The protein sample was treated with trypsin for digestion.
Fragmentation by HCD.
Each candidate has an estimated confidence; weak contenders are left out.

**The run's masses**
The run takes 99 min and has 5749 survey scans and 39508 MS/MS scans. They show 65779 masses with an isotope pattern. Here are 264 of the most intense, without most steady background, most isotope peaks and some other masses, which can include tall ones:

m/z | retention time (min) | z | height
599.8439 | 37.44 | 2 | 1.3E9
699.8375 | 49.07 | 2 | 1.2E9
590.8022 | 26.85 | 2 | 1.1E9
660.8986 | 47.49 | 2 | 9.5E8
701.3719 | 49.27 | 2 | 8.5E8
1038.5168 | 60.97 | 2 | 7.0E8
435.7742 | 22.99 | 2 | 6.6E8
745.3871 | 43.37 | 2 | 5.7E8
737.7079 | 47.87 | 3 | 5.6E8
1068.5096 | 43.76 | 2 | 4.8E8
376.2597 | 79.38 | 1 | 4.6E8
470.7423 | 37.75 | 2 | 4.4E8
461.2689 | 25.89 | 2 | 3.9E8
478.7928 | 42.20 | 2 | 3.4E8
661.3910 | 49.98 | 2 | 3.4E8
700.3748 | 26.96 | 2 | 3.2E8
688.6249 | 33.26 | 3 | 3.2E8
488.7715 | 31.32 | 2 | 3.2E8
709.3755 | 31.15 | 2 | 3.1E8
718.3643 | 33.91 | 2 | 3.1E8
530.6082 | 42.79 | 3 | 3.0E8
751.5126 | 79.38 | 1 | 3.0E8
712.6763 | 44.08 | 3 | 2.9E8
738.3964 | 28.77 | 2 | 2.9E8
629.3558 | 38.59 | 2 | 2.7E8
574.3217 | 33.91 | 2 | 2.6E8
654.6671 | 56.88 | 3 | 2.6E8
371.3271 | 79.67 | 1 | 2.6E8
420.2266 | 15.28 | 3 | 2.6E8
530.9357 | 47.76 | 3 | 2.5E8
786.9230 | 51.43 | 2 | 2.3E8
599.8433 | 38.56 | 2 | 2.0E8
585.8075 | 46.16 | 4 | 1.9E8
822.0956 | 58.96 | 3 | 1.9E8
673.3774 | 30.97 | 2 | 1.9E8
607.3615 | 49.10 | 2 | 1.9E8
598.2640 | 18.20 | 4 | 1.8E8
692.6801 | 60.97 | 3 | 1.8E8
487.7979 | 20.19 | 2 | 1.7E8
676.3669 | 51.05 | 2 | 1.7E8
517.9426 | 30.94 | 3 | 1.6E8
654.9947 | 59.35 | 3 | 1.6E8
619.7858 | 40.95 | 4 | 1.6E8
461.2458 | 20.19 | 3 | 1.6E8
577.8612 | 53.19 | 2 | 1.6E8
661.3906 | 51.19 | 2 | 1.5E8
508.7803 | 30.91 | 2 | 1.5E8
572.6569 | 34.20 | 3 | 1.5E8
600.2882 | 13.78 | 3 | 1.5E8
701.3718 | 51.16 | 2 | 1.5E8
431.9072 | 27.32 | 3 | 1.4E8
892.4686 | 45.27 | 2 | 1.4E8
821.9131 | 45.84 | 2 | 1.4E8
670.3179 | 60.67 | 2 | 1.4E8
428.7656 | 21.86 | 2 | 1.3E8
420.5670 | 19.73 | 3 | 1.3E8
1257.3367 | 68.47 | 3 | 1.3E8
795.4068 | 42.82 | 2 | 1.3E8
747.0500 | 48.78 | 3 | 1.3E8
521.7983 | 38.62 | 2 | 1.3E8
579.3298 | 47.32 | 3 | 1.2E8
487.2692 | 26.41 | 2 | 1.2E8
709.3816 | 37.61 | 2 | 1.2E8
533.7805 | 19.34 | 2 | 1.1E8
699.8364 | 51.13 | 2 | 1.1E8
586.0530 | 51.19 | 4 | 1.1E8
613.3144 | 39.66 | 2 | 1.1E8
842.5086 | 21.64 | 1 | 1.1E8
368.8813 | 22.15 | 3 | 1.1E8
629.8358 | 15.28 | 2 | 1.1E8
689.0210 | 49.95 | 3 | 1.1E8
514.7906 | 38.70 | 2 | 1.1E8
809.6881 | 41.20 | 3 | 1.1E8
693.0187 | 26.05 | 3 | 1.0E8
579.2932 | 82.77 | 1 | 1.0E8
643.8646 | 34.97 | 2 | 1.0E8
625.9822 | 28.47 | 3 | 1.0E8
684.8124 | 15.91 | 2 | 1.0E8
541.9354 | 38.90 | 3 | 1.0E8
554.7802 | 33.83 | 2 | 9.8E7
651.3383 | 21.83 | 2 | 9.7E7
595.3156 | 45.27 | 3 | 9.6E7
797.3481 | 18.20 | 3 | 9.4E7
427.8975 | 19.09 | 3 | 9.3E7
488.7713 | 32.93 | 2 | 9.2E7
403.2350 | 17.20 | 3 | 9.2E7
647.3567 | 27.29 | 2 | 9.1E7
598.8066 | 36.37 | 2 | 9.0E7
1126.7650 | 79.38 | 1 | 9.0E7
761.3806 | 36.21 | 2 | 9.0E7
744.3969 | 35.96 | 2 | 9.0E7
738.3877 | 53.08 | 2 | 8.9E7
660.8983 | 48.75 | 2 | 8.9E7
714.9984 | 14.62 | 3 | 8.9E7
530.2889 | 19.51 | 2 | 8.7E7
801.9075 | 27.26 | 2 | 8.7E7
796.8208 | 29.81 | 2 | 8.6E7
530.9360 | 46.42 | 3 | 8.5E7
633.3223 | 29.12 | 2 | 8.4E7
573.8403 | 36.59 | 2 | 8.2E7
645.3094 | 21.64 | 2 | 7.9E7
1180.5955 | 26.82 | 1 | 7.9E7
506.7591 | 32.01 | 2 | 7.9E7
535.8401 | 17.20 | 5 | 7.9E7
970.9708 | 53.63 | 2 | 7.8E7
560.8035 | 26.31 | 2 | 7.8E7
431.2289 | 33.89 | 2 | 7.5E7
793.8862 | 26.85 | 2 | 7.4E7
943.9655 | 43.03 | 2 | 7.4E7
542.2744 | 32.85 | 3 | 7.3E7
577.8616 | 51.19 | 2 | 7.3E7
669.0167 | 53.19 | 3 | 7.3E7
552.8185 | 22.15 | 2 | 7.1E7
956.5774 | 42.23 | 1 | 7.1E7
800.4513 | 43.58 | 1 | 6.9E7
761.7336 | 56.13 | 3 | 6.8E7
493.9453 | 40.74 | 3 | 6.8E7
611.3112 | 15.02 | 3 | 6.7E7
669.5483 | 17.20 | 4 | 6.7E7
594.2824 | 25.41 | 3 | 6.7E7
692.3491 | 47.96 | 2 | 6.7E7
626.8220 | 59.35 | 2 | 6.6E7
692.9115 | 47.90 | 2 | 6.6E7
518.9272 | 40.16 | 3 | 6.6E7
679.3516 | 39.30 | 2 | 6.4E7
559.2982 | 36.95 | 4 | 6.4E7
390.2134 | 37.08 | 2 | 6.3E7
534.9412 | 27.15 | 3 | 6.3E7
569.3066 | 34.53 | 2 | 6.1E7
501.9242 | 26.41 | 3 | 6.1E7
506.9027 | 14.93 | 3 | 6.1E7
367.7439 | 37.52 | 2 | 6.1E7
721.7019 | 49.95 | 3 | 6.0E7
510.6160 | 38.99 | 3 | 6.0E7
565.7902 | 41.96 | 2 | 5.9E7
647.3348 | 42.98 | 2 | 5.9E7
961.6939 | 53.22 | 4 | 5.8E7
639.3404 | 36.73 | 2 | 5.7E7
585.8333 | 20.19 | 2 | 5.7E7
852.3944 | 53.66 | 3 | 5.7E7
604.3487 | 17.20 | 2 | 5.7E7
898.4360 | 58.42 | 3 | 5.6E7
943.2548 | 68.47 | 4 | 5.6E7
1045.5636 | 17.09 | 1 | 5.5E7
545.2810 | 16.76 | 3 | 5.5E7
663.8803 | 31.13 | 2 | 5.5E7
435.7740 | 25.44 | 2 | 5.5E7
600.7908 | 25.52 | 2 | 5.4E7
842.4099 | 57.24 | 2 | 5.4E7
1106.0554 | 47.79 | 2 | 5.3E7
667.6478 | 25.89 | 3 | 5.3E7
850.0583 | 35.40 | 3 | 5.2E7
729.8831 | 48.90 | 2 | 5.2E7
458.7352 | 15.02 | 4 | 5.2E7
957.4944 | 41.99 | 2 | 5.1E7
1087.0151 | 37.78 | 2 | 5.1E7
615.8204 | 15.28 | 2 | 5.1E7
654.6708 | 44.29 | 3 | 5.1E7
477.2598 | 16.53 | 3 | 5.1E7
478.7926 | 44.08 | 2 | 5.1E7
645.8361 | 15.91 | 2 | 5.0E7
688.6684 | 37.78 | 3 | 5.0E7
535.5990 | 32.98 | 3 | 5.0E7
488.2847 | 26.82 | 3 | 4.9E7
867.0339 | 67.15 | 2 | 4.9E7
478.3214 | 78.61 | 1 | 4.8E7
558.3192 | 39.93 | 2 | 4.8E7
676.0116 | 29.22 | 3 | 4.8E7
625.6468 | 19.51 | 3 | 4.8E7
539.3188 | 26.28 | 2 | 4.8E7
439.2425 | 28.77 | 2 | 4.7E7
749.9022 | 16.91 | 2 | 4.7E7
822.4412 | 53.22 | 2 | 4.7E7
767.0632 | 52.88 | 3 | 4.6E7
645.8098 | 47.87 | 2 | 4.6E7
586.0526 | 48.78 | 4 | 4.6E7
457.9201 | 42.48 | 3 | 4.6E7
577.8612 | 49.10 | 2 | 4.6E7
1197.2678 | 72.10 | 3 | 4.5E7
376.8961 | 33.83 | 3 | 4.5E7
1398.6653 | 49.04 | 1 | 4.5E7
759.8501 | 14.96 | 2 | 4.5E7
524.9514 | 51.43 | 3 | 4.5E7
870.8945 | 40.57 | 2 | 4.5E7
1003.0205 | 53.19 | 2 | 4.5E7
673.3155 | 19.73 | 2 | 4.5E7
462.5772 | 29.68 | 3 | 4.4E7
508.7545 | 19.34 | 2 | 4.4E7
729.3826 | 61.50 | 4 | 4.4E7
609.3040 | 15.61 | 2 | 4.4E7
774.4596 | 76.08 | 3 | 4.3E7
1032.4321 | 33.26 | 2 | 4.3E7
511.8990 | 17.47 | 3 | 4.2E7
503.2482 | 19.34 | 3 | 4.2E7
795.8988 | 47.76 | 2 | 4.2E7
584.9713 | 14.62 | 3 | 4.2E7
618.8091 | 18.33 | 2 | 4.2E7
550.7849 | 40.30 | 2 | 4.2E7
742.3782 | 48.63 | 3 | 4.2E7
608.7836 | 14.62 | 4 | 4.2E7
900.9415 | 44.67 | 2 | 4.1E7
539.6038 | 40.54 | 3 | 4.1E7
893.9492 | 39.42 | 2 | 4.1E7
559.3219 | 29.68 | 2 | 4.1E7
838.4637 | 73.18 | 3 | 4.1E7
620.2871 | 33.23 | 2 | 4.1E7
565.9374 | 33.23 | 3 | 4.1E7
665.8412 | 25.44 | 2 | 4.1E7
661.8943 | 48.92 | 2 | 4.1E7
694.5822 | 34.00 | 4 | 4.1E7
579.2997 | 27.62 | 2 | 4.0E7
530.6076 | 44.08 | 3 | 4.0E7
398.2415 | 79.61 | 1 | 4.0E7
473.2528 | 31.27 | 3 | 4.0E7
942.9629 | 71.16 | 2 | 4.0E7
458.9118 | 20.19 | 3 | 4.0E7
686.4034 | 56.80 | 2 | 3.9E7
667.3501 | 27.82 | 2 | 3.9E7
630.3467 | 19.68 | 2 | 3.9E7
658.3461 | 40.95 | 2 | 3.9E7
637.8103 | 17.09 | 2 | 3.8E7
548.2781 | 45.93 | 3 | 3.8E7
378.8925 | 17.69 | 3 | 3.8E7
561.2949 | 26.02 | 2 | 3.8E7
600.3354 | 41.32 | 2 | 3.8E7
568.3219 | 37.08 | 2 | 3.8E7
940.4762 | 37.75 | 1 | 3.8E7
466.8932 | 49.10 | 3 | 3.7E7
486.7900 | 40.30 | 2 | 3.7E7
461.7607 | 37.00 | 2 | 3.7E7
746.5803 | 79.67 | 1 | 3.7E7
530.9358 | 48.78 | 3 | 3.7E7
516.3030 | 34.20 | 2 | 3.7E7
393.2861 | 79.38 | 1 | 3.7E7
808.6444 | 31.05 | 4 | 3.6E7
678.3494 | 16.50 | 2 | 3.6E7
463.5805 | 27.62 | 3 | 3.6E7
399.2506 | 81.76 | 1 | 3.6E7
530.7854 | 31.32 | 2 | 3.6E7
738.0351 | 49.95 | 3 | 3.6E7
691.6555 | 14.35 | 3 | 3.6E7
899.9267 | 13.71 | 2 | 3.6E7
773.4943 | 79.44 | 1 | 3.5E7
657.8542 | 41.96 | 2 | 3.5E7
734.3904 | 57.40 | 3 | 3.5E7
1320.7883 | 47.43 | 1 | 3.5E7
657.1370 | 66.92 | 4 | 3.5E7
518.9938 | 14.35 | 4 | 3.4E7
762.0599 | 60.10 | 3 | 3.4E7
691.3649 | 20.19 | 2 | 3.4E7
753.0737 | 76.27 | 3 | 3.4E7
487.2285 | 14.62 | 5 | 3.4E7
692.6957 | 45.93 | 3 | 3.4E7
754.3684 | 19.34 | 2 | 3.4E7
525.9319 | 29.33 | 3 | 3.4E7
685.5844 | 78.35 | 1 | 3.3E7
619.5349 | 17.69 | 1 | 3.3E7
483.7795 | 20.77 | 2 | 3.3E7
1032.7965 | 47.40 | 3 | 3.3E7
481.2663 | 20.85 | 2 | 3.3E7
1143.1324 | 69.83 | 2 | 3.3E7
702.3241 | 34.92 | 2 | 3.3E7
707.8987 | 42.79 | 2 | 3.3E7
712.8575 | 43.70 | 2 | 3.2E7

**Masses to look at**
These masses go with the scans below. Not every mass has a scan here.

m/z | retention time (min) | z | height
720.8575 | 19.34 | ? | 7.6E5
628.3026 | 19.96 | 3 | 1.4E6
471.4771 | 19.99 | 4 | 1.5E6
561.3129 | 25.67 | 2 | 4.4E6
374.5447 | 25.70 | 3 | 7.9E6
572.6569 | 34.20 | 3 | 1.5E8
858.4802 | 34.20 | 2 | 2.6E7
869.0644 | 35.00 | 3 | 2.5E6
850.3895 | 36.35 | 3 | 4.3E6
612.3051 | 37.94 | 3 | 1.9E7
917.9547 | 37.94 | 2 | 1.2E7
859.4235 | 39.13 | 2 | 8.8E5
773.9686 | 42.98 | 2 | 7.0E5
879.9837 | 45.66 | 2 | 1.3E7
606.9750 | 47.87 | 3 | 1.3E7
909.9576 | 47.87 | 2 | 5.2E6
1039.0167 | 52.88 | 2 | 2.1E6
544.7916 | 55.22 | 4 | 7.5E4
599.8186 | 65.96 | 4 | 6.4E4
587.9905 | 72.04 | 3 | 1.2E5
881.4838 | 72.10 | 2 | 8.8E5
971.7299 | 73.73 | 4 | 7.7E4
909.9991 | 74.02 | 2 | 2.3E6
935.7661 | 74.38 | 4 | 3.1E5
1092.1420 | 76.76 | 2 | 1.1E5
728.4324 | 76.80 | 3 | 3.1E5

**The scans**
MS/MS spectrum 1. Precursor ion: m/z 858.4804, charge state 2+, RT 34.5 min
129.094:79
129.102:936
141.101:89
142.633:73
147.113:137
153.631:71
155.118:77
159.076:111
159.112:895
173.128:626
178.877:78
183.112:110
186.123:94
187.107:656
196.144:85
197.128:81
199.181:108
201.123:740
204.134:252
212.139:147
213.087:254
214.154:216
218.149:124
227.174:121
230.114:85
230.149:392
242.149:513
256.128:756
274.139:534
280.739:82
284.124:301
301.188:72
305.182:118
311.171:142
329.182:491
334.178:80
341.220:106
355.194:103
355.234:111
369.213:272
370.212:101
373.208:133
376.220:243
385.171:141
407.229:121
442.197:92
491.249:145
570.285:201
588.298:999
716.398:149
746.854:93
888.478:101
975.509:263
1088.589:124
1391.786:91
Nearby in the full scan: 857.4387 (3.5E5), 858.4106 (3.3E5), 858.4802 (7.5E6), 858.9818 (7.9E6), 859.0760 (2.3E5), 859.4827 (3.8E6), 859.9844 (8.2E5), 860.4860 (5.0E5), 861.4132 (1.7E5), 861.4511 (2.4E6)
Assignments: 147.11 (y1 +K); 204.13 (y2 +G); 305.18 (y3 +T); 376.22 (y4 +A); 491.25 (y5 +D); 588.30 (y6 +P); 716.40 (y7 +K); 888.48 (y9 +AT); 975.51 (y10 +S); 1088.59 (y11 +I); 187.11 (b2 +SV); 274.14 (b3 +S); 129.10 (y1-18); 186.12 (y2-18); 570.29 (y6-18); 256.13 (b3-18); 369.21 (b4-18); 159.11 (a2); 159.08 (SA internal); 173.13 (SL-28 internal); 183.11 (SL-18 internal); 199.18 (LI-28 internal); 201.12 (SL internal); 212.14 (TK-18 internal); 213.09 (PD internal); 214.15 (LQ-28 internal); 227.17 (LI internal); 230.11 (ATG internal); 230.15 (TK internal); 242.15 (LQ internal); 284.12 (PDA internal); 301.19 (ATK internal); 311.17 (SLQ-18 internal); 329.18 (SLQ internal); 355.23 (LQL internal); 373.21 (ISAT internal); 385.17 (PDAT internal)
Peptide: SVSLQLISATKPDATGK
Match confidence: secure, 99%

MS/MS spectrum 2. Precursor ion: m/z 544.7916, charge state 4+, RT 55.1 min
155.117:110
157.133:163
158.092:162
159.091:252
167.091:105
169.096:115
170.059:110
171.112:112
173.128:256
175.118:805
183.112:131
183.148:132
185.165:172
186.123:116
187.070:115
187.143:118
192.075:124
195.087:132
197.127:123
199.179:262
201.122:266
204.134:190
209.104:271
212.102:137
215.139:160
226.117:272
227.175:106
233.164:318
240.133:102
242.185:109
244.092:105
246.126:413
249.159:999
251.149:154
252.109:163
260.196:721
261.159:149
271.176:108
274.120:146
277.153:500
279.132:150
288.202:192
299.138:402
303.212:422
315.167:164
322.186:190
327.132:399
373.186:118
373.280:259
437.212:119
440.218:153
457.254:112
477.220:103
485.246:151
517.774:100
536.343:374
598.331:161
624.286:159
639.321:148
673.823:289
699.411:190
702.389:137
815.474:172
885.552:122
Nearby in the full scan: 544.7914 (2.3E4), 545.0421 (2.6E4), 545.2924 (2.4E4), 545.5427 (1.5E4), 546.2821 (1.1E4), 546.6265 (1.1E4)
Assignments: 260.20 (y2 +LK); 373.28 (y3 +I); 187.14 (y3^2+); 536.34 (y4 +Y); 699.41 (y5 +Y); 277.15 (b2 +YL); 485.25 (b4 +AH); 598.33 (b5 +L); 517.77 (b9^2+); 639.32 (b12^2+ +GEG); 242.19 (y2-18); 673.82 (b13-18^2+); 249.16 (a2); 457.25 (a4); 244.09 (GEG internal); 322.19 (LAH internal); 437.21 (IGHE internal); 440.22 (LYY internal)
Peptide: YLAHLIGHEGEGSLYYILK
Match confidence: secure, 99%

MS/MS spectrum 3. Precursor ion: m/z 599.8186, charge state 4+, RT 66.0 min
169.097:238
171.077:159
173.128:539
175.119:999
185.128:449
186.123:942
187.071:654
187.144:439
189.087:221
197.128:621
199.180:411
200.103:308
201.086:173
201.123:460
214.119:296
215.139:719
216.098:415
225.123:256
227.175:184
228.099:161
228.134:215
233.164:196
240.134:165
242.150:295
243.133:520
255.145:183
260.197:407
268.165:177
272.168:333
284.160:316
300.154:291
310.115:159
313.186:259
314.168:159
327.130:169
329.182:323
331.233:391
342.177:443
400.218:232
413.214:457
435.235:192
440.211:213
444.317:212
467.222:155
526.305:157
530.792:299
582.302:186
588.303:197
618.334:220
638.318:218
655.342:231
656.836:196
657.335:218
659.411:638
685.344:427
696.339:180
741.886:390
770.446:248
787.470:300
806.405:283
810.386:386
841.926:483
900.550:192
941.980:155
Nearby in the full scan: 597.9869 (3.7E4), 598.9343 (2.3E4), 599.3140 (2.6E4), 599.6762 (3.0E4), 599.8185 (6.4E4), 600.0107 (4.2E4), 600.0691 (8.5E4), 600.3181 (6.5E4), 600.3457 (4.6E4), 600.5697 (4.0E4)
Assignments: 175.12 (y1 +R); 618.33 (y5); 530.79 (y9^2+); 588.30 (y10^2+ +D); 656.84 (y11^2+ +H); 685.34 (y12^2+ +G); 741.89 (y13^2+ +L); 806.41 (y14^2+ +E); 841.93 (y15^2+ +A); 941.98 (y17^2+ +SL); 187.07 (b2 +GE); 300.15 (b3 +I); 310.12 (GHD internal); 467.22 (HDLT internal); 657.34 (y11^2+ M+1)
Peptide: GEILTSLAELGHDLTLDEASRR
Match confidence: secure, 99%

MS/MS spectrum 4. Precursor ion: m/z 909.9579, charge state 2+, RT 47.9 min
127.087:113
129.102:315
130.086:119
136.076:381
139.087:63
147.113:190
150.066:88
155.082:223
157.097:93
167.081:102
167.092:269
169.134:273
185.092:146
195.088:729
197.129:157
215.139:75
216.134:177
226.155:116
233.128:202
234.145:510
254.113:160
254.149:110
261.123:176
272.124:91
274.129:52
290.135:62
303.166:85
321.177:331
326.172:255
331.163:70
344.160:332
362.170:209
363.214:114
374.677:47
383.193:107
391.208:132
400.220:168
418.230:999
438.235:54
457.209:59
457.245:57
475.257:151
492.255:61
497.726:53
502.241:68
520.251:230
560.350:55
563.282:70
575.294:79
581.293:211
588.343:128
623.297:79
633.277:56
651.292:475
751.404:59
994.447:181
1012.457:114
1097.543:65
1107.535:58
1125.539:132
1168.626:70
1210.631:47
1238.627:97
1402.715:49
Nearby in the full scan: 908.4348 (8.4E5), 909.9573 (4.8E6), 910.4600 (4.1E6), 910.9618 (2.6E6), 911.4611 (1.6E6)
Assignments: 147.11 (y1 +K); 234.15 (y2 +S); 321.18 (y3 +S); 418.23 (y4 +P); 581.29 (y5 +Y); 1168.63 (y10); 195.09 (b2 +HG); 391.21 (b4 +PV); 520.25 (b5 +E); 651.29 (b6 +M); 1012.46 (b9 +PYT); 1125.54 (b10 +L); 1238.63 (b11 +L); 129.10 (y1-18); 130.09 (y1-17); 216.13 (y2-18); 303.17 (y3-18); 400.22 (y4-18); 274.13 (b3-18); 502.24 (b5-18); 633.28 (b6-18); 994.45 (b9-18); 497.73 (b9-18^2+); 1107.54 (b10-18); 167.09 (a2); 363.21 (a4); 492.26 (a5); 623.30 (a6); 1097.54 (a10); 1210.63 (a11); 127.09 (GP-28 internal); 155.08 (GP internal); 157.10 (PS-28 internal); 167.08 (PS-18 internal); 169.13 (PV-28 internal); 185.09 (PS internal); 197.13 (PV internal); 215.14 (TL internal); 233.13 (PY-28 internal); 254.11 (PSS-18 internal); 254.15 (GPV internal); 261.12 (PY internal); 272.12 (PSS internal); 326.17 (PVE internal); 344.16 (PYT-18 internal); 362.17 (PYT internal); 383.19 (GPVE internal); 457.21 (PVEM internal); 475.26 (PYTL internal); 588.34 (PYTLL internal); 751.40 (PYTLLY internal); 136.08 (imm Y)
Peptide: HGPVEMPYTLLYPSSK
Match confidence: secure, 99%

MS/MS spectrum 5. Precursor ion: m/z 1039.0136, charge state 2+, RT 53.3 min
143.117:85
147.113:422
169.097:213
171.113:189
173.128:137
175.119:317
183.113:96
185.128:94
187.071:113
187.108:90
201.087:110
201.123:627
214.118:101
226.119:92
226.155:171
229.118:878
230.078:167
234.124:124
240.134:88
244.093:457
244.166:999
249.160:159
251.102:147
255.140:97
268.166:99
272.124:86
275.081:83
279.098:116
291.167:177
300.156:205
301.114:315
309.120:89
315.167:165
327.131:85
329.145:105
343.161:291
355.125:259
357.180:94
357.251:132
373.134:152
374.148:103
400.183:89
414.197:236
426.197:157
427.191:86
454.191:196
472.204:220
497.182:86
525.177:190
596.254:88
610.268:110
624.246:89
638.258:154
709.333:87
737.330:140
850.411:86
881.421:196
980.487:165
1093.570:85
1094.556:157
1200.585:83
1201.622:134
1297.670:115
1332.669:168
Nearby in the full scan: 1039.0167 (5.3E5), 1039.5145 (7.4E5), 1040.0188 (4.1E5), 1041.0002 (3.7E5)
Assignments: 147.11 (y1 +K); 244.17 (y2 +P); 357.25 (y3 +I); 881.42 (y8); 980.49 (y9 +V); 1093.57 (y10 +I); 229.12 (b2 +VE); 300.16 (b3 +A); 357.18 (b4 +G); 472.20 (b5 +D); 226.16 (y2-18); 454.19 (b5-18); 201.12 (a2); 214.12 (VGG internal); 244.09 (AGD internal); 272.12 (GDV internal); 275.08 (GGC(cam) internal); 301.11 (NDA internal); 329.15 (DVN internal); 343.16 (AGDV internal); 373.13 (EAGD internal); 374.15 (VGGC(cam) internal); 400.18 (VNDA internal); 414.20 (NDAI internal)
Peptide: VEAGDVNDAIIVGGC(cam)SYIPK
Match confidence: secure, 99%

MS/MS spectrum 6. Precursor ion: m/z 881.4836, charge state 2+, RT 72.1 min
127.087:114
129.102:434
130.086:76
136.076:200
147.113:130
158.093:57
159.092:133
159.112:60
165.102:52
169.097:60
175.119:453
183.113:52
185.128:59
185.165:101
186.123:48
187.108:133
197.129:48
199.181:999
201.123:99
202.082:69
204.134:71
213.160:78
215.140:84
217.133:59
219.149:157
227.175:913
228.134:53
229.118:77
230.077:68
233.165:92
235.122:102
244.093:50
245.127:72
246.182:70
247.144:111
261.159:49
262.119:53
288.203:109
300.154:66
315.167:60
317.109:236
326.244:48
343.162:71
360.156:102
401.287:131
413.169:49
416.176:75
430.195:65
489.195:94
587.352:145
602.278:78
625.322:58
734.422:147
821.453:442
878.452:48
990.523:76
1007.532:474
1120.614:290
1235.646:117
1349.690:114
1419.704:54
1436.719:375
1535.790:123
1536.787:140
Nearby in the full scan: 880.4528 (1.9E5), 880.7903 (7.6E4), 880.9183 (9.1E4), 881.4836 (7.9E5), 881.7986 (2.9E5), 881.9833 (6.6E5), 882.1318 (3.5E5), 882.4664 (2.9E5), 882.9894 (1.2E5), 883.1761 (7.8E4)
Assignments: 175.12 (y1 +R); 288.20 (y2 +L); 401.29 (y3 +L); 587.35 (y5 +GE); 734.42 (y6 +F); 821.45 (y7 +S); 1007.53 (y8 +W); 1120.61 (y9 +L); 1235.65 (y10 +D); 1349.69 (y11 +N); 1436.72 (y12 +S); 1535.79 (y13 +V); 227.18 (b2 +LL); 326.24 (b3 +V); 158.09 (y1-17); 1419.70 (y12-17); 625.32 (b6-17); 199.18 (a2); 159.11 (VS-28 internal); 169.10 (VS-18 internal); 185.17 (LV-28 internal); 187.11 (VS internal); 201.12 (DL-28 internal); 202.08 (SN internal); 213.16 (LV internal); 229.12 (DL internal); 230.08 (ND internal); 300.15 (GEL internal); 317.11 (SND internal); 343.16 (NDL internal); 416.18 (VSND internal); 430.20 (SNDL internal); 159.09 (imm W); 1536.79 (y13 M+1)
Peptide: LLVSNDLWSFGELLR
Match confidence: secure, 99%

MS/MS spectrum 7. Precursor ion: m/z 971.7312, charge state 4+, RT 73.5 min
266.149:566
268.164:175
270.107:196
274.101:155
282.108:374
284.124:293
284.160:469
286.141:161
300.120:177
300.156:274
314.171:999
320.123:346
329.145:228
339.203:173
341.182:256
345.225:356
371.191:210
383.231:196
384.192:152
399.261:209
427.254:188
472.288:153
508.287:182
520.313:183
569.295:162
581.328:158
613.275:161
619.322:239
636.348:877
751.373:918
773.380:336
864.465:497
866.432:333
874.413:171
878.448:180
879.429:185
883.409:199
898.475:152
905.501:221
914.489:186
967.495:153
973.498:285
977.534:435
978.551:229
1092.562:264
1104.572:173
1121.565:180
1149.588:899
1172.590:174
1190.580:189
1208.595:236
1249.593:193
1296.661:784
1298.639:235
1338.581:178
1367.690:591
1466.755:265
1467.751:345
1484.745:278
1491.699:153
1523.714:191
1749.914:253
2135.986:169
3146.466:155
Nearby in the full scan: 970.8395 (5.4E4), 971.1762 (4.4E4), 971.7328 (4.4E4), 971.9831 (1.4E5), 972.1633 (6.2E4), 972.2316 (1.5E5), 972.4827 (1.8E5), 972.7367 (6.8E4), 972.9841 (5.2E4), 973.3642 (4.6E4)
Assignments: 345.23 (y3 +LGR); 508.29 (y4 +Y); 636.35 (y5 +Q); 751.37 (y6 +D); 864.47 (y7 +I); 977.53 (y8 +L); 1092.56 (y9 +D); 1149.59 (y10 +G); 1296.66 (y11 +F); 1367.69 (y12 +A); 1466.76 (y13 +V); 1749.91 (y16 +PSV); 314.17 (b3 +LEA); 427.25 (b4 +I); 866.43 (b9); 1121.57 (b12 +PAS); 1208.60 (b13 +S); 1491.70 (b16 +PAD); 619.32 (y5-17); 1190.58 (b13-18); 399.26 (a4); 266.15 (PSV-18 internal); 274.10 (DAS internal); 282.11 (DPS-18 internal); 284.12 (PAD internal); 284.16 (PSV internal); 286.14 (GDL internal); 300.12 (DPS internal); 300.16 (ALD internal); 320.12 (FGD internal); 371.19 (DAAL internal); 383.23 (PSVV internal); 1467.75 (y13 M+1)
Peptide: LEAISTGGHPASSPADASDAALDPSVVAFGDLIDQYLGR
Match confidence: probable, 90%

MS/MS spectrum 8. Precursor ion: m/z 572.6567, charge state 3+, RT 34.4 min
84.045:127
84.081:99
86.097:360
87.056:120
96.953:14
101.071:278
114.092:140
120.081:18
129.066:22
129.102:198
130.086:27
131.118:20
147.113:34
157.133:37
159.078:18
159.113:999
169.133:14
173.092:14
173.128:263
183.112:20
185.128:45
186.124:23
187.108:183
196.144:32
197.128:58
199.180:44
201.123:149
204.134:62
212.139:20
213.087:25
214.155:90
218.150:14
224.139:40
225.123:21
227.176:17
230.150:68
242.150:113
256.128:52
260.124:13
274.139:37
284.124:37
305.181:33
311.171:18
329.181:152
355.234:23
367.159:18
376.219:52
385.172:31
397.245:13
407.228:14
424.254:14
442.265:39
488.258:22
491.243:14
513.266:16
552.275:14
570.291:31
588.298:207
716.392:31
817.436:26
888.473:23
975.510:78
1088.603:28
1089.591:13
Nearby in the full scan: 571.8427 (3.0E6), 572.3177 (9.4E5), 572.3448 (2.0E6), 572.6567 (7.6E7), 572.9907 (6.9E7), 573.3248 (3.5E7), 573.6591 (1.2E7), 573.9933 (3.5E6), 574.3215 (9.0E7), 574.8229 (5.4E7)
Same neutral mass as scan 1, at another charge and at about the same time. Recurring here: scan 1's y3, y4, y5, y6, y7, y9, y10 and y11.
Assignments: 147.11 (y1 +K); 204.13 (y2 +G); 305.18 (y3 +T); 376.22 (y4 +A); 491.24 (y5 +D); 588.30 (y6 +P); 716.39 (y7 +K); 817.44 (y8 +T); 888.47 (y9 +A); 975.51 (y10 +S); 488.26 (y10^2+); 1088.60 (y11 +I); 187.11 (b2 +SV); 274.14 (b3 +S); 129.10 (y1-18); 130.09 (y1-17); 186.12 (y2-18); 570.29 (y6-18); 256.13 (b3-18); 159.11 (a2); 159.08 (SA internal); 173.09 (AT internal); 173.13 (SL-28 internal); 183.11 (SL-18 internal); 199.18 (LI-28 internal); 201.12 (SL internal); 212.14 (TK-18 internal); 213.09 (PD internal); 214.16 (LQ-28 internal); 227.18 (LI internal); 230.15 (TK internal); 242.15 (LQ internal); 260.12 (SAT internal); 284.12 (PDA internal); 311.17 (SLQ-18 internal); 329.18 (SLQ internal); 355.23 (LQL internal); 385.17 (PDAT internal); 442.27 (SLQL internal); 84.05 (imm Q-17); 84.08 (imm K-17); 86.10 (imm L/I); 101.07 (imm Q)
Peptide: SVSLQLISATKPDATGK
Match confidence: secure, 99%

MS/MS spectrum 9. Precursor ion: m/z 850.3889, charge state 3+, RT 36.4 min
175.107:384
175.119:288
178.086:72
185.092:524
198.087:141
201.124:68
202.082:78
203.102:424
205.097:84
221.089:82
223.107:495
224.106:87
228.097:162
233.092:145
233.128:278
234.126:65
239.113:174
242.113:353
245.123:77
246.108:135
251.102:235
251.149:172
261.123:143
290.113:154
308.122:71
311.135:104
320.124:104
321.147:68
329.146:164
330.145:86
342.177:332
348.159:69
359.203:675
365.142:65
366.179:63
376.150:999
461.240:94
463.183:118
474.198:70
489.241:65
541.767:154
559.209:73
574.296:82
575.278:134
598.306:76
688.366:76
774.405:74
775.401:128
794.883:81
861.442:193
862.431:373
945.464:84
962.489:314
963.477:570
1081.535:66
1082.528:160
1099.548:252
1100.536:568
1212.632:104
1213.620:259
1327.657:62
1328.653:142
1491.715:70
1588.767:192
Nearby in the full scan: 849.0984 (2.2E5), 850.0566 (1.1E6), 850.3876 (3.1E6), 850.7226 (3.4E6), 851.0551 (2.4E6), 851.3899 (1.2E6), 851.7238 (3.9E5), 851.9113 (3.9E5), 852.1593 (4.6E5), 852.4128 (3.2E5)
Assignments: 175.12 (y1 +R); 359.20 (y3 +PS); 575.28 (y5 +SQ(deam)); 688.37 (y6 +L); 775.40 (y7 +S); 862.43 (y8 +S); 963.48 (y9 +T); 1100.54 (y10 +H); 1213.62 (y11 +I); 1328.65 (y12 +D); 1491.72 (y13 +Y); 1588.77 (y14 +P); 794.88 (y14^2+); 203.10 (b2 +TT); 245.12 (y2-17); 342.18 (y3-17); 945.46 (y9-18); 1082.53 (y10-18); 541.77 (y10-18^2+); 598.31 (y11-18^2+); 185.09 (b2-18); 242.11 (b3-18); 329.15 (b4-18); 175.11 (a2); 201.12 (SL internal); 202.08 (GGS internal); 223.11 (SY-28 internal); 228.10 (TGS-18 internal); 233.09 (SY-18 internal); 233.13 (PY-28 internal); 239.11 (HT internal); 246.11 (TGS internal); 251.10 (SY internal); 251.15 (IH internal); 261.12 (PY internal); 330.15 (SPY-18 internal); 348.16 (SPY internal); 366.18 (DIH internal); 376.15 (PYD internal); 463.18 (SPYD internal)
Peptide: TTGSYSYGGSPYDIHTSSLSQ(deam)PSR
Match confidence: probable, 95%

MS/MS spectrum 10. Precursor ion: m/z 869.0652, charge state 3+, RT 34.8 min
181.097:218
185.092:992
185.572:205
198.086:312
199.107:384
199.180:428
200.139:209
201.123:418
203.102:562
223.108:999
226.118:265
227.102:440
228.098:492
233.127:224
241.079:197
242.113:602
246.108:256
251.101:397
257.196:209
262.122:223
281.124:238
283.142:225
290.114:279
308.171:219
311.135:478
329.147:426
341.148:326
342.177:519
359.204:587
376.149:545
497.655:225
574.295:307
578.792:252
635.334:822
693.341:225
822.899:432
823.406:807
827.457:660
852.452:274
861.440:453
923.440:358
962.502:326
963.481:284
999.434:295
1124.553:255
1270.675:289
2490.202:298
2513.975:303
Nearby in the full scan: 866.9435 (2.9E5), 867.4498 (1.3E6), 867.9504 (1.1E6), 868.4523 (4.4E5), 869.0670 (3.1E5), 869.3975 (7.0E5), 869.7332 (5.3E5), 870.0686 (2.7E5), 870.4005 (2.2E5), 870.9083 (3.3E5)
Assignments: 359.20 (y3 +PSR); 574.30 (y5 +SQ); 861.44 (y8 +SSL); 962.50 (y9 +T); 578.79 (y10^2+ +H(cam)); 635.33 (y11^2+ +I); 822.90 (y14^2+ +PYD); 923.44 (y17^2+ +GGS); 203.10 (b2 +TT); 342.18 (y3-17); 185.09 (b2-18); 242.11 (b3-18); 329.15 (b4-18); 228.10 (TGS-18 internal); 246.11 (TGS internal); 376.15 (PYD internal); 823.41 (y14^2+ M+1)
Peptide: TTGSYSYGGSPYDIH(cam)TSSLSQPSR
Match confidence: uncertain, 40%

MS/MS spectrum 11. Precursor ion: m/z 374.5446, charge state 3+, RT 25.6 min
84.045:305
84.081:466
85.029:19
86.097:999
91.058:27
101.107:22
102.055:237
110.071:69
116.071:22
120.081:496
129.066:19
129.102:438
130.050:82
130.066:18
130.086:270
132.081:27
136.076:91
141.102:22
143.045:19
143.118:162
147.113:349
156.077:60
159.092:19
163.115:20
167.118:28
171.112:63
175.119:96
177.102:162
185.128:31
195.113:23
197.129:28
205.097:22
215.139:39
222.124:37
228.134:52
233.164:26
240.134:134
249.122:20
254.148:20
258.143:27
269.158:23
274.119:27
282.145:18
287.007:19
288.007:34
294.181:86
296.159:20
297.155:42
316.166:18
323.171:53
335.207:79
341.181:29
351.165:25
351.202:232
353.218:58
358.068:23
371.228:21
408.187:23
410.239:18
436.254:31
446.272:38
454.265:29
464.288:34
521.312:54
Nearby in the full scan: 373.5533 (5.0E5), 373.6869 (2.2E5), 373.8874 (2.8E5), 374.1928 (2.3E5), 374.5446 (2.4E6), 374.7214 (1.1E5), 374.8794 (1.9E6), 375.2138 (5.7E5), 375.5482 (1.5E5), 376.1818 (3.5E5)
Assignments: 147.11 (y1 +K); 294.18 (y2 +F); 351.20 (y3 +G); 464.29 (y4 +L); 521.31 (y5 +G); 258.14 (b2 +EK); 371.23 (b3 +L); 129.10 (y1-18); 130.09 (y1-17); 240.13 (b2-18); 353.22 (b3-18); 454.27 (b4-18); 102.06 (a1); 143.12 (GL-28 internal); 171.11 (GL internal); 177.10 (GF-28 internal); 197.13 (LT-18 internal); 205.10 (GF internal); 215.14 (LT internal); 228.13 (GLG internal); 84.05 (imm E-18); 84.08 (imm K-17); 86.10 (imm L/I); 101.11 (imm K); 120.08 (imm F)
Peptide: EKLTEGLGFK
Match confidence: secure, 99%

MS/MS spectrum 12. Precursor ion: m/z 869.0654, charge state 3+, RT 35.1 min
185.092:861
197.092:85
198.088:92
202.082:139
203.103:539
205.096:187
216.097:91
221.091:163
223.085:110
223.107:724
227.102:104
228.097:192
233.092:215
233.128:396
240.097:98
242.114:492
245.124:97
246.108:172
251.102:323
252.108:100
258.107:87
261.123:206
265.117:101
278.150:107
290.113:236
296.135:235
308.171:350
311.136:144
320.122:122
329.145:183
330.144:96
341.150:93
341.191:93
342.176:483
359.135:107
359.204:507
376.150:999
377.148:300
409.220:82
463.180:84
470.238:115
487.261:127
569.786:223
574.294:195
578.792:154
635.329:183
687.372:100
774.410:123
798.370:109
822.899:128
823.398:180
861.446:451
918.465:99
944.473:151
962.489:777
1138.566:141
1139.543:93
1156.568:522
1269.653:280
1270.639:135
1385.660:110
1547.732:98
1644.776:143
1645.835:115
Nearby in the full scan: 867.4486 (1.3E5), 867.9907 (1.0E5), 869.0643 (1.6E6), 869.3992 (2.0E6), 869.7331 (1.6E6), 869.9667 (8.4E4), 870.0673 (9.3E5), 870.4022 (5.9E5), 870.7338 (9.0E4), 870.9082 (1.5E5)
Compared with scan 9, this peptide measures about 56.03 Da heavier. The peaks in common include that scan's b2 and y3. Shifted by that mass, divided by the ion's charge: scan 9's y10 to 1156.57, y11 to 1269.65, y13 to 1547.73, y14^2+ to 822.90.
Assignments: 359.20 (y3 +PSR); 487.26 (y4 +Q); 574.29 (y5 +S); 687.37 (y6 +L); 774.41 (y7 +S); 861.45 (y8 +S); 962.49 (y9 +T); 1156.57 (y10 +H(cam)); 578.79 (y10^2+); 1269.65 (y11 +I); 635.33 (y11^2+); 1547.73 (y13 +YD); 822.90 (y14^2+ +P); 203.10 (b2 +TT); 245.12 (y2-17); 341.19 (y3-18); 342.18 (y3-17); 470.24 (y4-17); 944.47 (y9-18); 1138.57 (y10-18); 1139.54 (y10-17); 569.79 (y10-18^2+); 185.09 (b2-18); 242.11 (b3-18); 329.15 (b4-18); 198.09 (SQ-18 internal); 202.08 (GGS internal); 216.10 (SQ internal); 221.09 (YG internal); 223.11 (SY-28 internal); 228.10 (TGS-18 internal); 233.09 (SY-18 internal); 233.13 (PY-28 internal); 246.11 (TGS internal); 251.10 (SY internal); 261.12 (PY internal); 296.14 (H(cam)T internal); 308.17 (IH(cam) internal); 376.15 (PYD internal); 409.22 (IH(cam)T internal); 463.18 (SPYD internal); 823.40 (y14^2+ M+1)
Peptide: TTGSYSYGGSPYDIH(cam)TSSLSQPSR
Match confidence: probable, 90%

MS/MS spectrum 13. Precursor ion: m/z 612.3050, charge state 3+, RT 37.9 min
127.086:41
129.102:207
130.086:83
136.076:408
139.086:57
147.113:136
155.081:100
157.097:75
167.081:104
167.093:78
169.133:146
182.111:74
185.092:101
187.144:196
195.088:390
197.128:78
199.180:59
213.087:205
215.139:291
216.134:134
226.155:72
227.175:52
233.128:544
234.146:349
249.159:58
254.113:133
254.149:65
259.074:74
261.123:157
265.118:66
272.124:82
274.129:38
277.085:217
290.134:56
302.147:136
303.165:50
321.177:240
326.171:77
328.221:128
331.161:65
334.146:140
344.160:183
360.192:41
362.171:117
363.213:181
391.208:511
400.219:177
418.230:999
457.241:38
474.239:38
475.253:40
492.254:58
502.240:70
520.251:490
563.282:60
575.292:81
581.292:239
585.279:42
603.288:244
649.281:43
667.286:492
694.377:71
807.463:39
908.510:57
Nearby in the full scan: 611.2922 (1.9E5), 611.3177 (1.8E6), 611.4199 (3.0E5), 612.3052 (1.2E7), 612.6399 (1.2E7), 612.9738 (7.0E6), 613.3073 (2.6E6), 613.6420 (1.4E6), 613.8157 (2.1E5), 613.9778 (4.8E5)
Compared with scan 4, this peptide measures about 15.99 Da heavier. Shared peaks include scan 4's b2, b4, b5, y1, y2, y3, y4 and y5. Moved by the same mass: that scan's b6 to 667.29.
Assignments: 147.11 (y1 +K); 234.15 (y2 +S); 321.18 (y3 +S); 418.23 (y4 +P); 581.29 (y5 +Y); 694.38 (y6 +L); 807.46 (y7 +L); 908.51 (y8 +T); 195.09 (b2 +HG); 391.21 (b4 +PV); 520.25 (b5 +E); 667.29 (b6 +M(ox)); 334.15 (b6^2+); 129.10 (y1-18); 130.09 (y1-17); 216.13 (y2-18); 303.17 (y3-18); 400.22 (y4-18); 563.28 (y5-18); 274.13 (b3-18); 502.24 (b5-18); 603.29 (b6-64); 649.28 (b6-18); 167.09 (a2); 363.21 (a4); 492.25 (a5); 127.09 (GP-28 internal); 155.08 (GP internal); 157.10 (PS-28 internal); 167.08 (PS-18 internal); 169.13 (PV-28 internal); 185.09 (PS internal); 187.14 (TL-28 internal); 197.13 (PV internal); 199.18 (LL-28 internal); 215.14 (TL internal); 227.18 (LL internal); 233.13 (PY-28 internal); 254.11 (PSS-18 internal); 254.15 (GPV internal); 259.07 (EM(ox)-18 internal); 261.12 (PY internal); 265.12 (YT internal); 272.12 (PSS internal); 277.09 (EM(ox) internal); 326.17 (PVE internal); 328.22 (TLL internal); 344.16 (PYT-18 internal); 362.17 (PYT internal); 475.25 (PYTL internal); 136.08 (imm Y)
Peptide: HGPVEM(ox)PYTLLYPSSK
Match confidence: secure, 99%

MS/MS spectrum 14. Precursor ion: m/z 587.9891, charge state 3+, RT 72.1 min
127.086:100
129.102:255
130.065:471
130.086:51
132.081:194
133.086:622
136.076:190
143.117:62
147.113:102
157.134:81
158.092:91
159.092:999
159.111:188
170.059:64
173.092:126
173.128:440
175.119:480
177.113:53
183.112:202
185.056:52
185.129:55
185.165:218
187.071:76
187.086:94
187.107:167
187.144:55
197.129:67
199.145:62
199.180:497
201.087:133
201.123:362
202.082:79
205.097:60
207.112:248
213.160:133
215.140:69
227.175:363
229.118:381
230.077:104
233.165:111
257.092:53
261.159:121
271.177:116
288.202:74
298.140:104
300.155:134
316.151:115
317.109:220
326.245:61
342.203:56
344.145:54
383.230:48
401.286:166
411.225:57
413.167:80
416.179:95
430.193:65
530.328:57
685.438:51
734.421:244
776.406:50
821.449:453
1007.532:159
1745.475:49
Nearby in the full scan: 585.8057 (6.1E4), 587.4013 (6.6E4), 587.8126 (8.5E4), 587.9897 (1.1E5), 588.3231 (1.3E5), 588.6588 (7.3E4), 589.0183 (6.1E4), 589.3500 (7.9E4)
Same neutral mass as scan 6, at another charge and at about the same time. Recurring here: scan 6's b2, b3, y1, y2, y3, y6, y7 and y8.
Assignments: 175.12 (y1 +R); 288.20 (y2 +L); 401.29 (y3 +L); 530.33 (y4 +E); 734.42 (y6 +FG); 821.45 (y7 +S); 411.23 (y7^2+); 1007.53 (y8 +W); 227.18 (b2 +LL); 326.25 (b3 +V); 158.09 (y1-17); 271.18 (y2-17); 199.18 (a2); 300.16 (GEL internal); 317.11 (SND internal); 416.18 (VSND internal); 430.19 (SNDL internal); 159.09 (imm W)
Peptide: LLVSNDLWSFGELLR
Match confidence: secure, 99%

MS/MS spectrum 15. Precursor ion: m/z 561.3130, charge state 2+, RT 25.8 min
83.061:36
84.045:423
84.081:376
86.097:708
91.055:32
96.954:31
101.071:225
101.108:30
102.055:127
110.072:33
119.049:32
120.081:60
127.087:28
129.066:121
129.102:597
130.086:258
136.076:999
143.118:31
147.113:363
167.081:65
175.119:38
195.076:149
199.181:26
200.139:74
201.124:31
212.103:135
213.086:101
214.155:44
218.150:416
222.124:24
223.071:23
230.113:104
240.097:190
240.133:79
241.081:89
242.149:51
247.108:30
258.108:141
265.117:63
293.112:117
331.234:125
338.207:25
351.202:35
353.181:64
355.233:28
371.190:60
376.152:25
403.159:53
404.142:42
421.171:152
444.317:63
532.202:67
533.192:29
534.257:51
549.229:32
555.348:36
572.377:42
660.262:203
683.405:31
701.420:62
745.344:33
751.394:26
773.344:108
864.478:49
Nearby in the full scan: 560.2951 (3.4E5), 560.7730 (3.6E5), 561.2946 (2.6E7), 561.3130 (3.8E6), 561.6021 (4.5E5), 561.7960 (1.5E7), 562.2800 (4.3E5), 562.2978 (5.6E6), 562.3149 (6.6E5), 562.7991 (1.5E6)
Assignments: 147.11 (y1 +K); 351.20 (y3 +GF); 751.39 (y7); 864.48 (y8 +L); 129.10 (y1-18); 130.09 (y1-17); 240.13 (b2-18); 102.06 (a1); 84.05 (imm E-18); 84.08 (imm K-17); 86.10 (imm L/I); 101.11 (imm K); 120.08 (imm F)
Peptide: EKLTEGLGFK
Match confidence: favoured, 65%
Other candidates: EFGSKELLAK [outside chance, 10%]
More than one peptide fits the precursor and some of the fragments.

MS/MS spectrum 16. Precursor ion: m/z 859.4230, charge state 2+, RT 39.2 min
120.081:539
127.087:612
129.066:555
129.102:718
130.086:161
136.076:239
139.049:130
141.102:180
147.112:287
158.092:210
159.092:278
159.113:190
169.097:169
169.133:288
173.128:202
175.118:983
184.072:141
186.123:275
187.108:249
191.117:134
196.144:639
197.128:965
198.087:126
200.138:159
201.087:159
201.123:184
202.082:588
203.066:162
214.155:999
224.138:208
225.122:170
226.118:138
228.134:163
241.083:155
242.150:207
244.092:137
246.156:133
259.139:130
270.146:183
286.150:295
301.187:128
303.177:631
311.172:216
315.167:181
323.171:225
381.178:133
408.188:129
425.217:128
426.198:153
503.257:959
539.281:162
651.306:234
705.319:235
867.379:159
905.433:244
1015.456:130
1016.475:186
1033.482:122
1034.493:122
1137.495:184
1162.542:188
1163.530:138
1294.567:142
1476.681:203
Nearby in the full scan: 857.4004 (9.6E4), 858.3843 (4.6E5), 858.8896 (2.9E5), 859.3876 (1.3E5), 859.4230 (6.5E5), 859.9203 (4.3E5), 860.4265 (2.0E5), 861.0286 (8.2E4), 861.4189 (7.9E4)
Assignments: 175.12 (y1 +R); 303.18 (y2 +Q); 503.26 (y4 +AE); 705.32 (y6 +SD); 905.43 (y8 +SI); 1033.48 (y9 +Q); 1162.54 (y10 +Q(deam)); 1476.68 (y13 +SNL); 242.15 (b2 +QI); 158.09 (y1-17); 286.15 (y2-17); 1016.48 (y9-17); 224.14 (b2-18); 225.12 (b2-17); 311.17 (b3-18); 425.22 (b4-18); 426.20 (b4-17); 539.28 (b5-17); 214.16 (a2); 301.19 (a3); 315.17 (ISN internal); 1034.49 (y9 M+1)
Peptide: QISNLQ(deam)QSISDAEQR
Match confidence: probable, 95%

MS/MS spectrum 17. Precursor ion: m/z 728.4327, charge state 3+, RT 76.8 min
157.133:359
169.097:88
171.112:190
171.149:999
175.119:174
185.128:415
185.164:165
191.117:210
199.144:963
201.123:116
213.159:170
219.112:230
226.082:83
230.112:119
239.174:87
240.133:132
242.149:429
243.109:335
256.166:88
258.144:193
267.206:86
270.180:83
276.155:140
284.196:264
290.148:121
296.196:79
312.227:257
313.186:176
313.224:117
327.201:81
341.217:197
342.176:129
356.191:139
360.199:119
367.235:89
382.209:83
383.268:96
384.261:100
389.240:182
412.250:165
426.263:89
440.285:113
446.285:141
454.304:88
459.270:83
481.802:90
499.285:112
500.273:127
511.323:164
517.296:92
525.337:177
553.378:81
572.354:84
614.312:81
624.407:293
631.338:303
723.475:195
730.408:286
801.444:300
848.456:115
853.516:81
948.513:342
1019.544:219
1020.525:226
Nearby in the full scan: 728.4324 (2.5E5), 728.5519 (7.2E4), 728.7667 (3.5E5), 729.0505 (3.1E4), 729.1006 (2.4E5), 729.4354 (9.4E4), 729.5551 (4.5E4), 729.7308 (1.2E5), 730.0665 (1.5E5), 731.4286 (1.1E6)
Assignments: 276.16 (y2 +EK); 389.24 (y3 +L); 517.30 (y4 +Q); 631.34 (y5 +N); 730.41 (y6 +V); 801.44 (y7 +A); 948.51 (y8 +F); 1019.54 (y9 +A); 199.14 (b2 +VV); 312.23 (b3 +L); 383.27 (b4 +A); 440.29 (b5 +G); 624.41 (b7 +LA); 723.48 (b8 +V); 258.14 (y2-18); 499.29 (y4-18); 500.27 (y4-17); 614.31 (y5-17); 171.15 (a2); 157.13 (LA-28 internal); 171.11 (GL internal); 185.13 (LA internal); 185.16 (VL-28 internal); 191.12 (AF-28 internal); 213.16 (VL internal); 219.11 (AF internal); 230.11 (SAA internal); 242.15 (QL internal); 243.11 (NQ internal); 256.17 (AAL internal); 270.18 (AVV internal); 284.20 (VLA internal); 290.15 (AFA internal); 313.19 (AGLA internal); 327.20 (AALA internal); 341.22 (VLAG internal); 342.18 (VNQ internal); 356.19 (NQL internal)
Peptide: VVLAGLAVVSAALAFAVNQLEK
Match confidence: secure, 99%

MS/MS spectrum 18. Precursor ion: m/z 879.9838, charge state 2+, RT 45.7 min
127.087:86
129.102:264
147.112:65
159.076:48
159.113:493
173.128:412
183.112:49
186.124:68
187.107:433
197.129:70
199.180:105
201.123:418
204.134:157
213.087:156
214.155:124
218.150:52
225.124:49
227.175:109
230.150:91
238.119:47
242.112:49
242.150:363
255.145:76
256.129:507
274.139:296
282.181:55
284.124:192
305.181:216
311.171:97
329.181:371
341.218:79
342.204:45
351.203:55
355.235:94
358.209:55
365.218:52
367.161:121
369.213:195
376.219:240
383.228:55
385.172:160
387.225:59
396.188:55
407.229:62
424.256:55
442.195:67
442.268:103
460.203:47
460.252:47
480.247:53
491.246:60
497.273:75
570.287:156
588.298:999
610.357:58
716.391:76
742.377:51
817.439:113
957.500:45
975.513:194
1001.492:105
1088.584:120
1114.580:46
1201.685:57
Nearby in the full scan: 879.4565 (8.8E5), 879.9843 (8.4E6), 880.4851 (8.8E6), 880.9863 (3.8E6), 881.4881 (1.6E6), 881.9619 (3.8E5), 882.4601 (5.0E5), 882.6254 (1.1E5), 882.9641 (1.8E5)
Assignments: -
Peptide: unassigned

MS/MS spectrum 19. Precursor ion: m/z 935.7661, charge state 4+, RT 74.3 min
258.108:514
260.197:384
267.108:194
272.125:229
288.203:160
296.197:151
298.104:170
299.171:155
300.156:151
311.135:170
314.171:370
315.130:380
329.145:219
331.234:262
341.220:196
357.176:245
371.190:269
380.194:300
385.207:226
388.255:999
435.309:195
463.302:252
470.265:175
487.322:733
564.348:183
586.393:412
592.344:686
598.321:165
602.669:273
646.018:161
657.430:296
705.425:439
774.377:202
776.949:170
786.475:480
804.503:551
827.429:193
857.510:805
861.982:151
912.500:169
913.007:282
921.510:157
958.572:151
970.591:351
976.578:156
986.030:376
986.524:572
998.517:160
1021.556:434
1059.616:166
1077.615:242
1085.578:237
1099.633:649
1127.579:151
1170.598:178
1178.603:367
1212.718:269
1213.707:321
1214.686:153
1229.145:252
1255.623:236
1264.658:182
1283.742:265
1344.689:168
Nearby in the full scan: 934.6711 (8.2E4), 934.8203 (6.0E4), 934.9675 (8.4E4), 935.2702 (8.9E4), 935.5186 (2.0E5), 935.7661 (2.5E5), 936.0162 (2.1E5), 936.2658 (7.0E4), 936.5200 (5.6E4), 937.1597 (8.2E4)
Assignments: 260.20 (y2 +LK); 331.23 (y3 +A); 388.26 (y4 +G); 487.32 (y5 +V); 586.39 (y6 +V); 657.43 (y7 +A); 786.48 (y8 +E); 857.51 (y9 +A); 970.59 (y10 +I); 1099.63 (y11 +E); 1212.72 (y12 +I); 1283.74 (y13 +A); 463.30 (b4); 592.34 (b5 +E); 705.43 (b6 +L); 804.50 (b7 +V); 976.58 (b9 +TA); 1077.62 (b10 +T); 776.95 (b15^2+); 921.51 (b18^2+ +STT); 986.03 (b19^2+ +E); 1021.56 (b20^2+ +A); 1085.58 (b21^2+ +Q); 1178.60 (b23^2+ +EG); 958.57 (b9-18); 1059.62 (b10-18); 861.98 (b17-18^2+); 912.50 (b18-18^2+); 435.31 (a4); 564.35 (a5); 258.11 (QE internal); 267.11 (HE internal); 272.13 (AEA internal); 300.16 (EAV internal); 311.14 (EAQ-18 internal); 314.17 (AIE internal); 315.13 (QEG internal); 329.15 (EAQ internal); 341.22 (GVAI internal); 357.18 (EGVA internal); 371.19 (TATP internal); 380.19 (LHE internal); 385.21 (IAEA internal); 913.01 (b18-18^2+ M+1); 986.52 (b19^2+ M+1)
Peptide: LVLHELVTATPHLGASTTEAQEGVAIEIAEAVVGALK as its M+2 isotope
Match confidence: secure, 99%

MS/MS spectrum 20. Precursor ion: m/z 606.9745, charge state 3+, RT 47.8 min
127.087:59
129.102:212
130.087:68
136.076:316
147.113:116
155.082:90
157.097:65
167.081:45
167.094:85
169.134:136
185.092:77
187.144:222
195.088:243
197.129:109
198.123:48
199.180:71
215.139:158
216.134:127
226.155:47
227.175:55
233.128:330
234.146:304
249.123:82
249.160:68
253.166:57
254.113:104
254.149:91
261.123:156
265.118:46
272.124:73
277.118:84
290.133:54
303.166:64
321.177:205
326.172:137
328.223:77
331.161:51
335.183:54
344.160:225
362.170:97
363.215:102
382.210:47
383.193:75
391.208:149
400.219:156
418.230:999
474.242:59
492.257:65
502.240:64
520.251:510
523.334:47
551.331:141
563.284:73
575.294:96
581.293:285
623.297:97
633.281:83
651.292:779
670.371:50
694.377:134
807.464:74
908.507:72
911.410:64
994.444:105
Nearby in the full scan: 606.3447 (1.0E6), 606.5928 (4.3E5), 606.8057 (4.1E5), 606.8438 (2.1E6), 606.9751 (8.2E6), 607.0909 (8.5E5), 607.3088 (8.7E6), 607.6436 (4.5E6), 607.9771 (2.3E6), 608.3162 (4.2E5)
The same neutral mass as scan 4, at another charge and at about the same time. Shared peaks include that scan's b4, b5, b6, y1, y2, y3, y4 and y5.
Assignments: 147.11 (y1 +K); 234.15 (y2 +S); 321.18 (y3 +S); 418.23 (y4 +P); 581.29 (y5 +Y); 694.38 (y6 +L); 807.46 (y7 +L); 908.51 (y8 +T); 195.09 (b2 +HG); 391.21 (b4 +PV); 520.25 (b5 +E); 651.29 (b6 +M); 911.41 (b8 +PY); 129.10 (y1-18); 130.09 (y1-17); 216.13 (y2-18); 303.17 (y3-18); 400.22 (y4-18); 502.24 (b5-18); 633.28 (b6-18); 994.44 (b9-18); 167.09 (a2); 363.22 (a4); 492.26 (a5); 623.30 (a6); 127.09 (GP-28 internal); 155.08 (GP internal); 157.10 (PS-28 internal); 167.08 (PS-18 internal); 169.13 (PV-28 internal); 185.09 (PS internal); 187.14 (TL-28 internal); 197.13 (PV internal); 199.18 (LL-28 internal); 215.14 (TL internal); 227.18 (LL internal); 233.13 (PY-28 internal); 254.11 (PSS-18 internal); 254.15 (GPV internal); 261.12 (PY internal); 265.12 (YT internal); 272.12 (PSS internal); 326.17 (PVE internal); 328.22 (TLL internal); 344.16 (PYT-18 internal); 362.17 (PYT internal); 383.19 (GPVE internal); 136.08 (imm Y)
Peptide: HGPVEMPYTLLYPSSK
Match confidence: secure, 99%

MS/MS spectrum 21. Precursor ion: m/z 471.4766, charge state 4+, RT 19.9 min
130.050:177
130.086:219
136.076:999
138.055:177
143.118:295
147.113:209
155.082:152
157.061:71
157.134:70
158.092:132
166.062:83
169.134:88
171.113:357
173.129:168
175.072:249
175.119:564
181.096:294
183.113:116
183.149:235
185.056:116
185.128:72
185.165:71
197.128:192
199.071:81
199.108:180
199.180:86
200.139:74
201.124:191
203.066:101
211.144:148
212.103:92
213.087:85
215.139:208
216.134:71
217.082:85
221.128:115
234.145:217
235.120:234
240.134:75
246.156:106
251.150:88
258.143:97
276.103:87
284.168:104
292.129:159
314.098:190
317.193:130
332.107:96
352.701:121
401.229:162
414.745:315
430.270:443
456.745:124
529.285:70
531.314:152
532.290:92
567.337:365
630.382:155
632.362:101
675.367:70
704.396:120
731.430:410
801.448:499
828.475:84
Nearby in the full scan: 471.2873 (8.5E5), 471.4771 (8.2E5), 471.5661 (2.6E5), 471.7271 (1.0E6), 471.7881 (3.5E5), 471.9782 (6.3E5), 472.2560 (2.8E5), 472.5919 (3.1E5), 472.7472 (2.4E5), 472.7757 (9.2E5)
Assignments: 175.12 (y1 +R); 246.16 (y2 +A); 317.19 (y3 +A); 567.34 (y5 +HL); 284.17 (y5^2+); 704.40 (y6 +H); 352.70 (y6^2+); 801.45 (y7 +P); 401.23 (y7^2+); 203.07 (b2 +DS); 332.11 (b3 +E); 158.09 (y1-17); 456.75 (y8-17^2+); 185.06 (b2-18); 314.10 (b3-18); 175.07 (a2); 157.13 (IA-28 internal); 185.13 (IA internal); 199.07 (SE-18 internal); 217.08 (SE internal); 235.12 (PH internal); 251.15 (HL internal); 276.10 (AM(ox)G internal); 292.13 (YQ internal); 136.08 (imm Y)
Peptide: DSEIAM(ox)GAYQPHHLAAR
Match confidence: secure, 99%

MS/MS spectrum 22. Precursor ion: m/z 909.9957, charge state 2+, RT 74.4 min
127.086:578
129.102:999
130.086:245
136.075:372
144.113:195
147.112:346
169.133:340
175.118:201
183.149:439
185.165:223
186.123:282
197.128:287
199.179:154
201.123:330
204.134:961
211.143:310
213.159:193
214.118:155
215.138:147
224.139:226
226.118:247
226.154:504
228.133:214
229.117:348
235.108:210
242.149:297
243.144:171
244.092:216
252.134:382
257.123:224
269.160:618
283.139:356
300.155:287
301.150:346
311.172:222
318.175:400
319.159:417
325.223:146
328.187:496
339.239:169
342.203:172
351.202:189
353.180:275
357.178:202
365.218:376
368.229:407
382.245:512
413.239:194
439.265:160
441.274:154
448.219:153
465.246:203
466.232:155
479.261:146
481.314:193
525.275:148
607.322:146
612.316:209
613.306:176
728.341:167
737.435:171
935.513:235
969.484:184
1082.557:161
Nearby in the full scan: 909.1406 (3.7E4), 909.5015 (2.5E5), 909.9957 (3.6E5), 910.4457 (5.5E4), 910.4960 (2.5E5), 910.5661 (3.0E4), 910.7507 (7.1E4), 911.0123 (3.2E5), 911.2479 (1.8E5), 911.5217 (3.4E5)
Assignments: 147.11 (y1 +K); 204.13 (y2 +G); 318.18 (y3 +N); 465.25 (y4 +F); 612.32 (y5 +F); 211.14 (b2 +IP); 382.25 (b3 +K(carb)); 481.31 (b4 +V); 129.10 (y1-18); 130.09 (y1-17); 186.12 (y2-18); 301.15 (y3-17); 448.22 (y4-17); 365.22 (b3-17); 183.15 (a2); 357.18 (VQE internal); 368.23 (PK(carb)V internal)
Peptide: IPK(carb)VQELLQDFFNGK
Match confidence: probable, 85%

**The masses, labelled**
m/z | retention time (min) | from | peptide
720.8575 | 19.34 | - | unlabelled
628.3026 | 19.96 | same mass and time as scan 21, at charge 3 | DSEIAM(ox)GAYQPHHLAAR
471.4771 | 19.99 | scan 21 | DSEIAM(ox)GAYQPHHLAAR
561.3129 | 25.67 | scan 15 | EKLTEGLGFK (uncertain)
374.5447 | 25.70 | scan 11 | EKLTEGLGFK
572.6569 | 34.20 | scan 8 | SVSLQLISATKPDATGK
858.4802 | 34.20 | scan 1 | SVSLQLISATKPDATGK
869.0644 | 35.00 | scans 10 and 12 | TTGSYSYGGSPYDIH(cam)TSSLSQPSR
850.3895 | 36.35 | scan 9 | TTGSYSYGGSPYDIHTSSLSQ(deam)PSR
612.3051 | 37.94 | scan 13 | HGPVEM(ox)PYTLLYPSSK
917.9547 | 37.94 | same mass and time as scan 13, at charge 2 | HGPVEM(ox)PYTLLYPSSK
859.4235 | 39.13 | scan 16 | QISNLQ(deam)QSISDAEQR
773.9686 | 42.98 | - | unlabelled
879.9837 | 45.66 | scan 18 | unlabelled
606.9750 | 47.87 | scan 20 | HGPVEMPYTLLYPSSK
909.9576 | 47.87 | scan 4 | HGPVEMPYTLLYPSSK
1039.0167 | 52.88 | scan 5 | VEAGDVNDAIIVGGC(cam)SYIPK
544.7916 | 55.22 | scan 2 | YLAHLIGHEGEGSLYYILK
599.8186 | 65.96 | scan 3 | GEILTSLAELGHDLTLDEASRR
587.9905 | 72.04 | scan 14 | LLVSNDLWSFGELLR
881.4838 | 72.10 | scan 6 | LLVSNDLWSFGELLR
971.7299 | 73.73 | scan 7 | LEAISTGGHPASSPADASDAALDPSVVAFGDLIDQYLGR
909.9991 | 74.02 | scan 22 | IPK(carb)VQELLQDFFNGK
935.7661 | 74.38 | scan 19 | LVLHELVTATPHLGASTTEAQEGVAIEIAEAVVGALK as its M+2 isotope
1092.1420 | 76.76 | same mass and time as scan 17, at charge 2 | VVLAGLAVVSAALAFAVNQLEK
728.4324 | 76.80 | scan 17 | VVLAGLAVVSAALAFAVNQLEK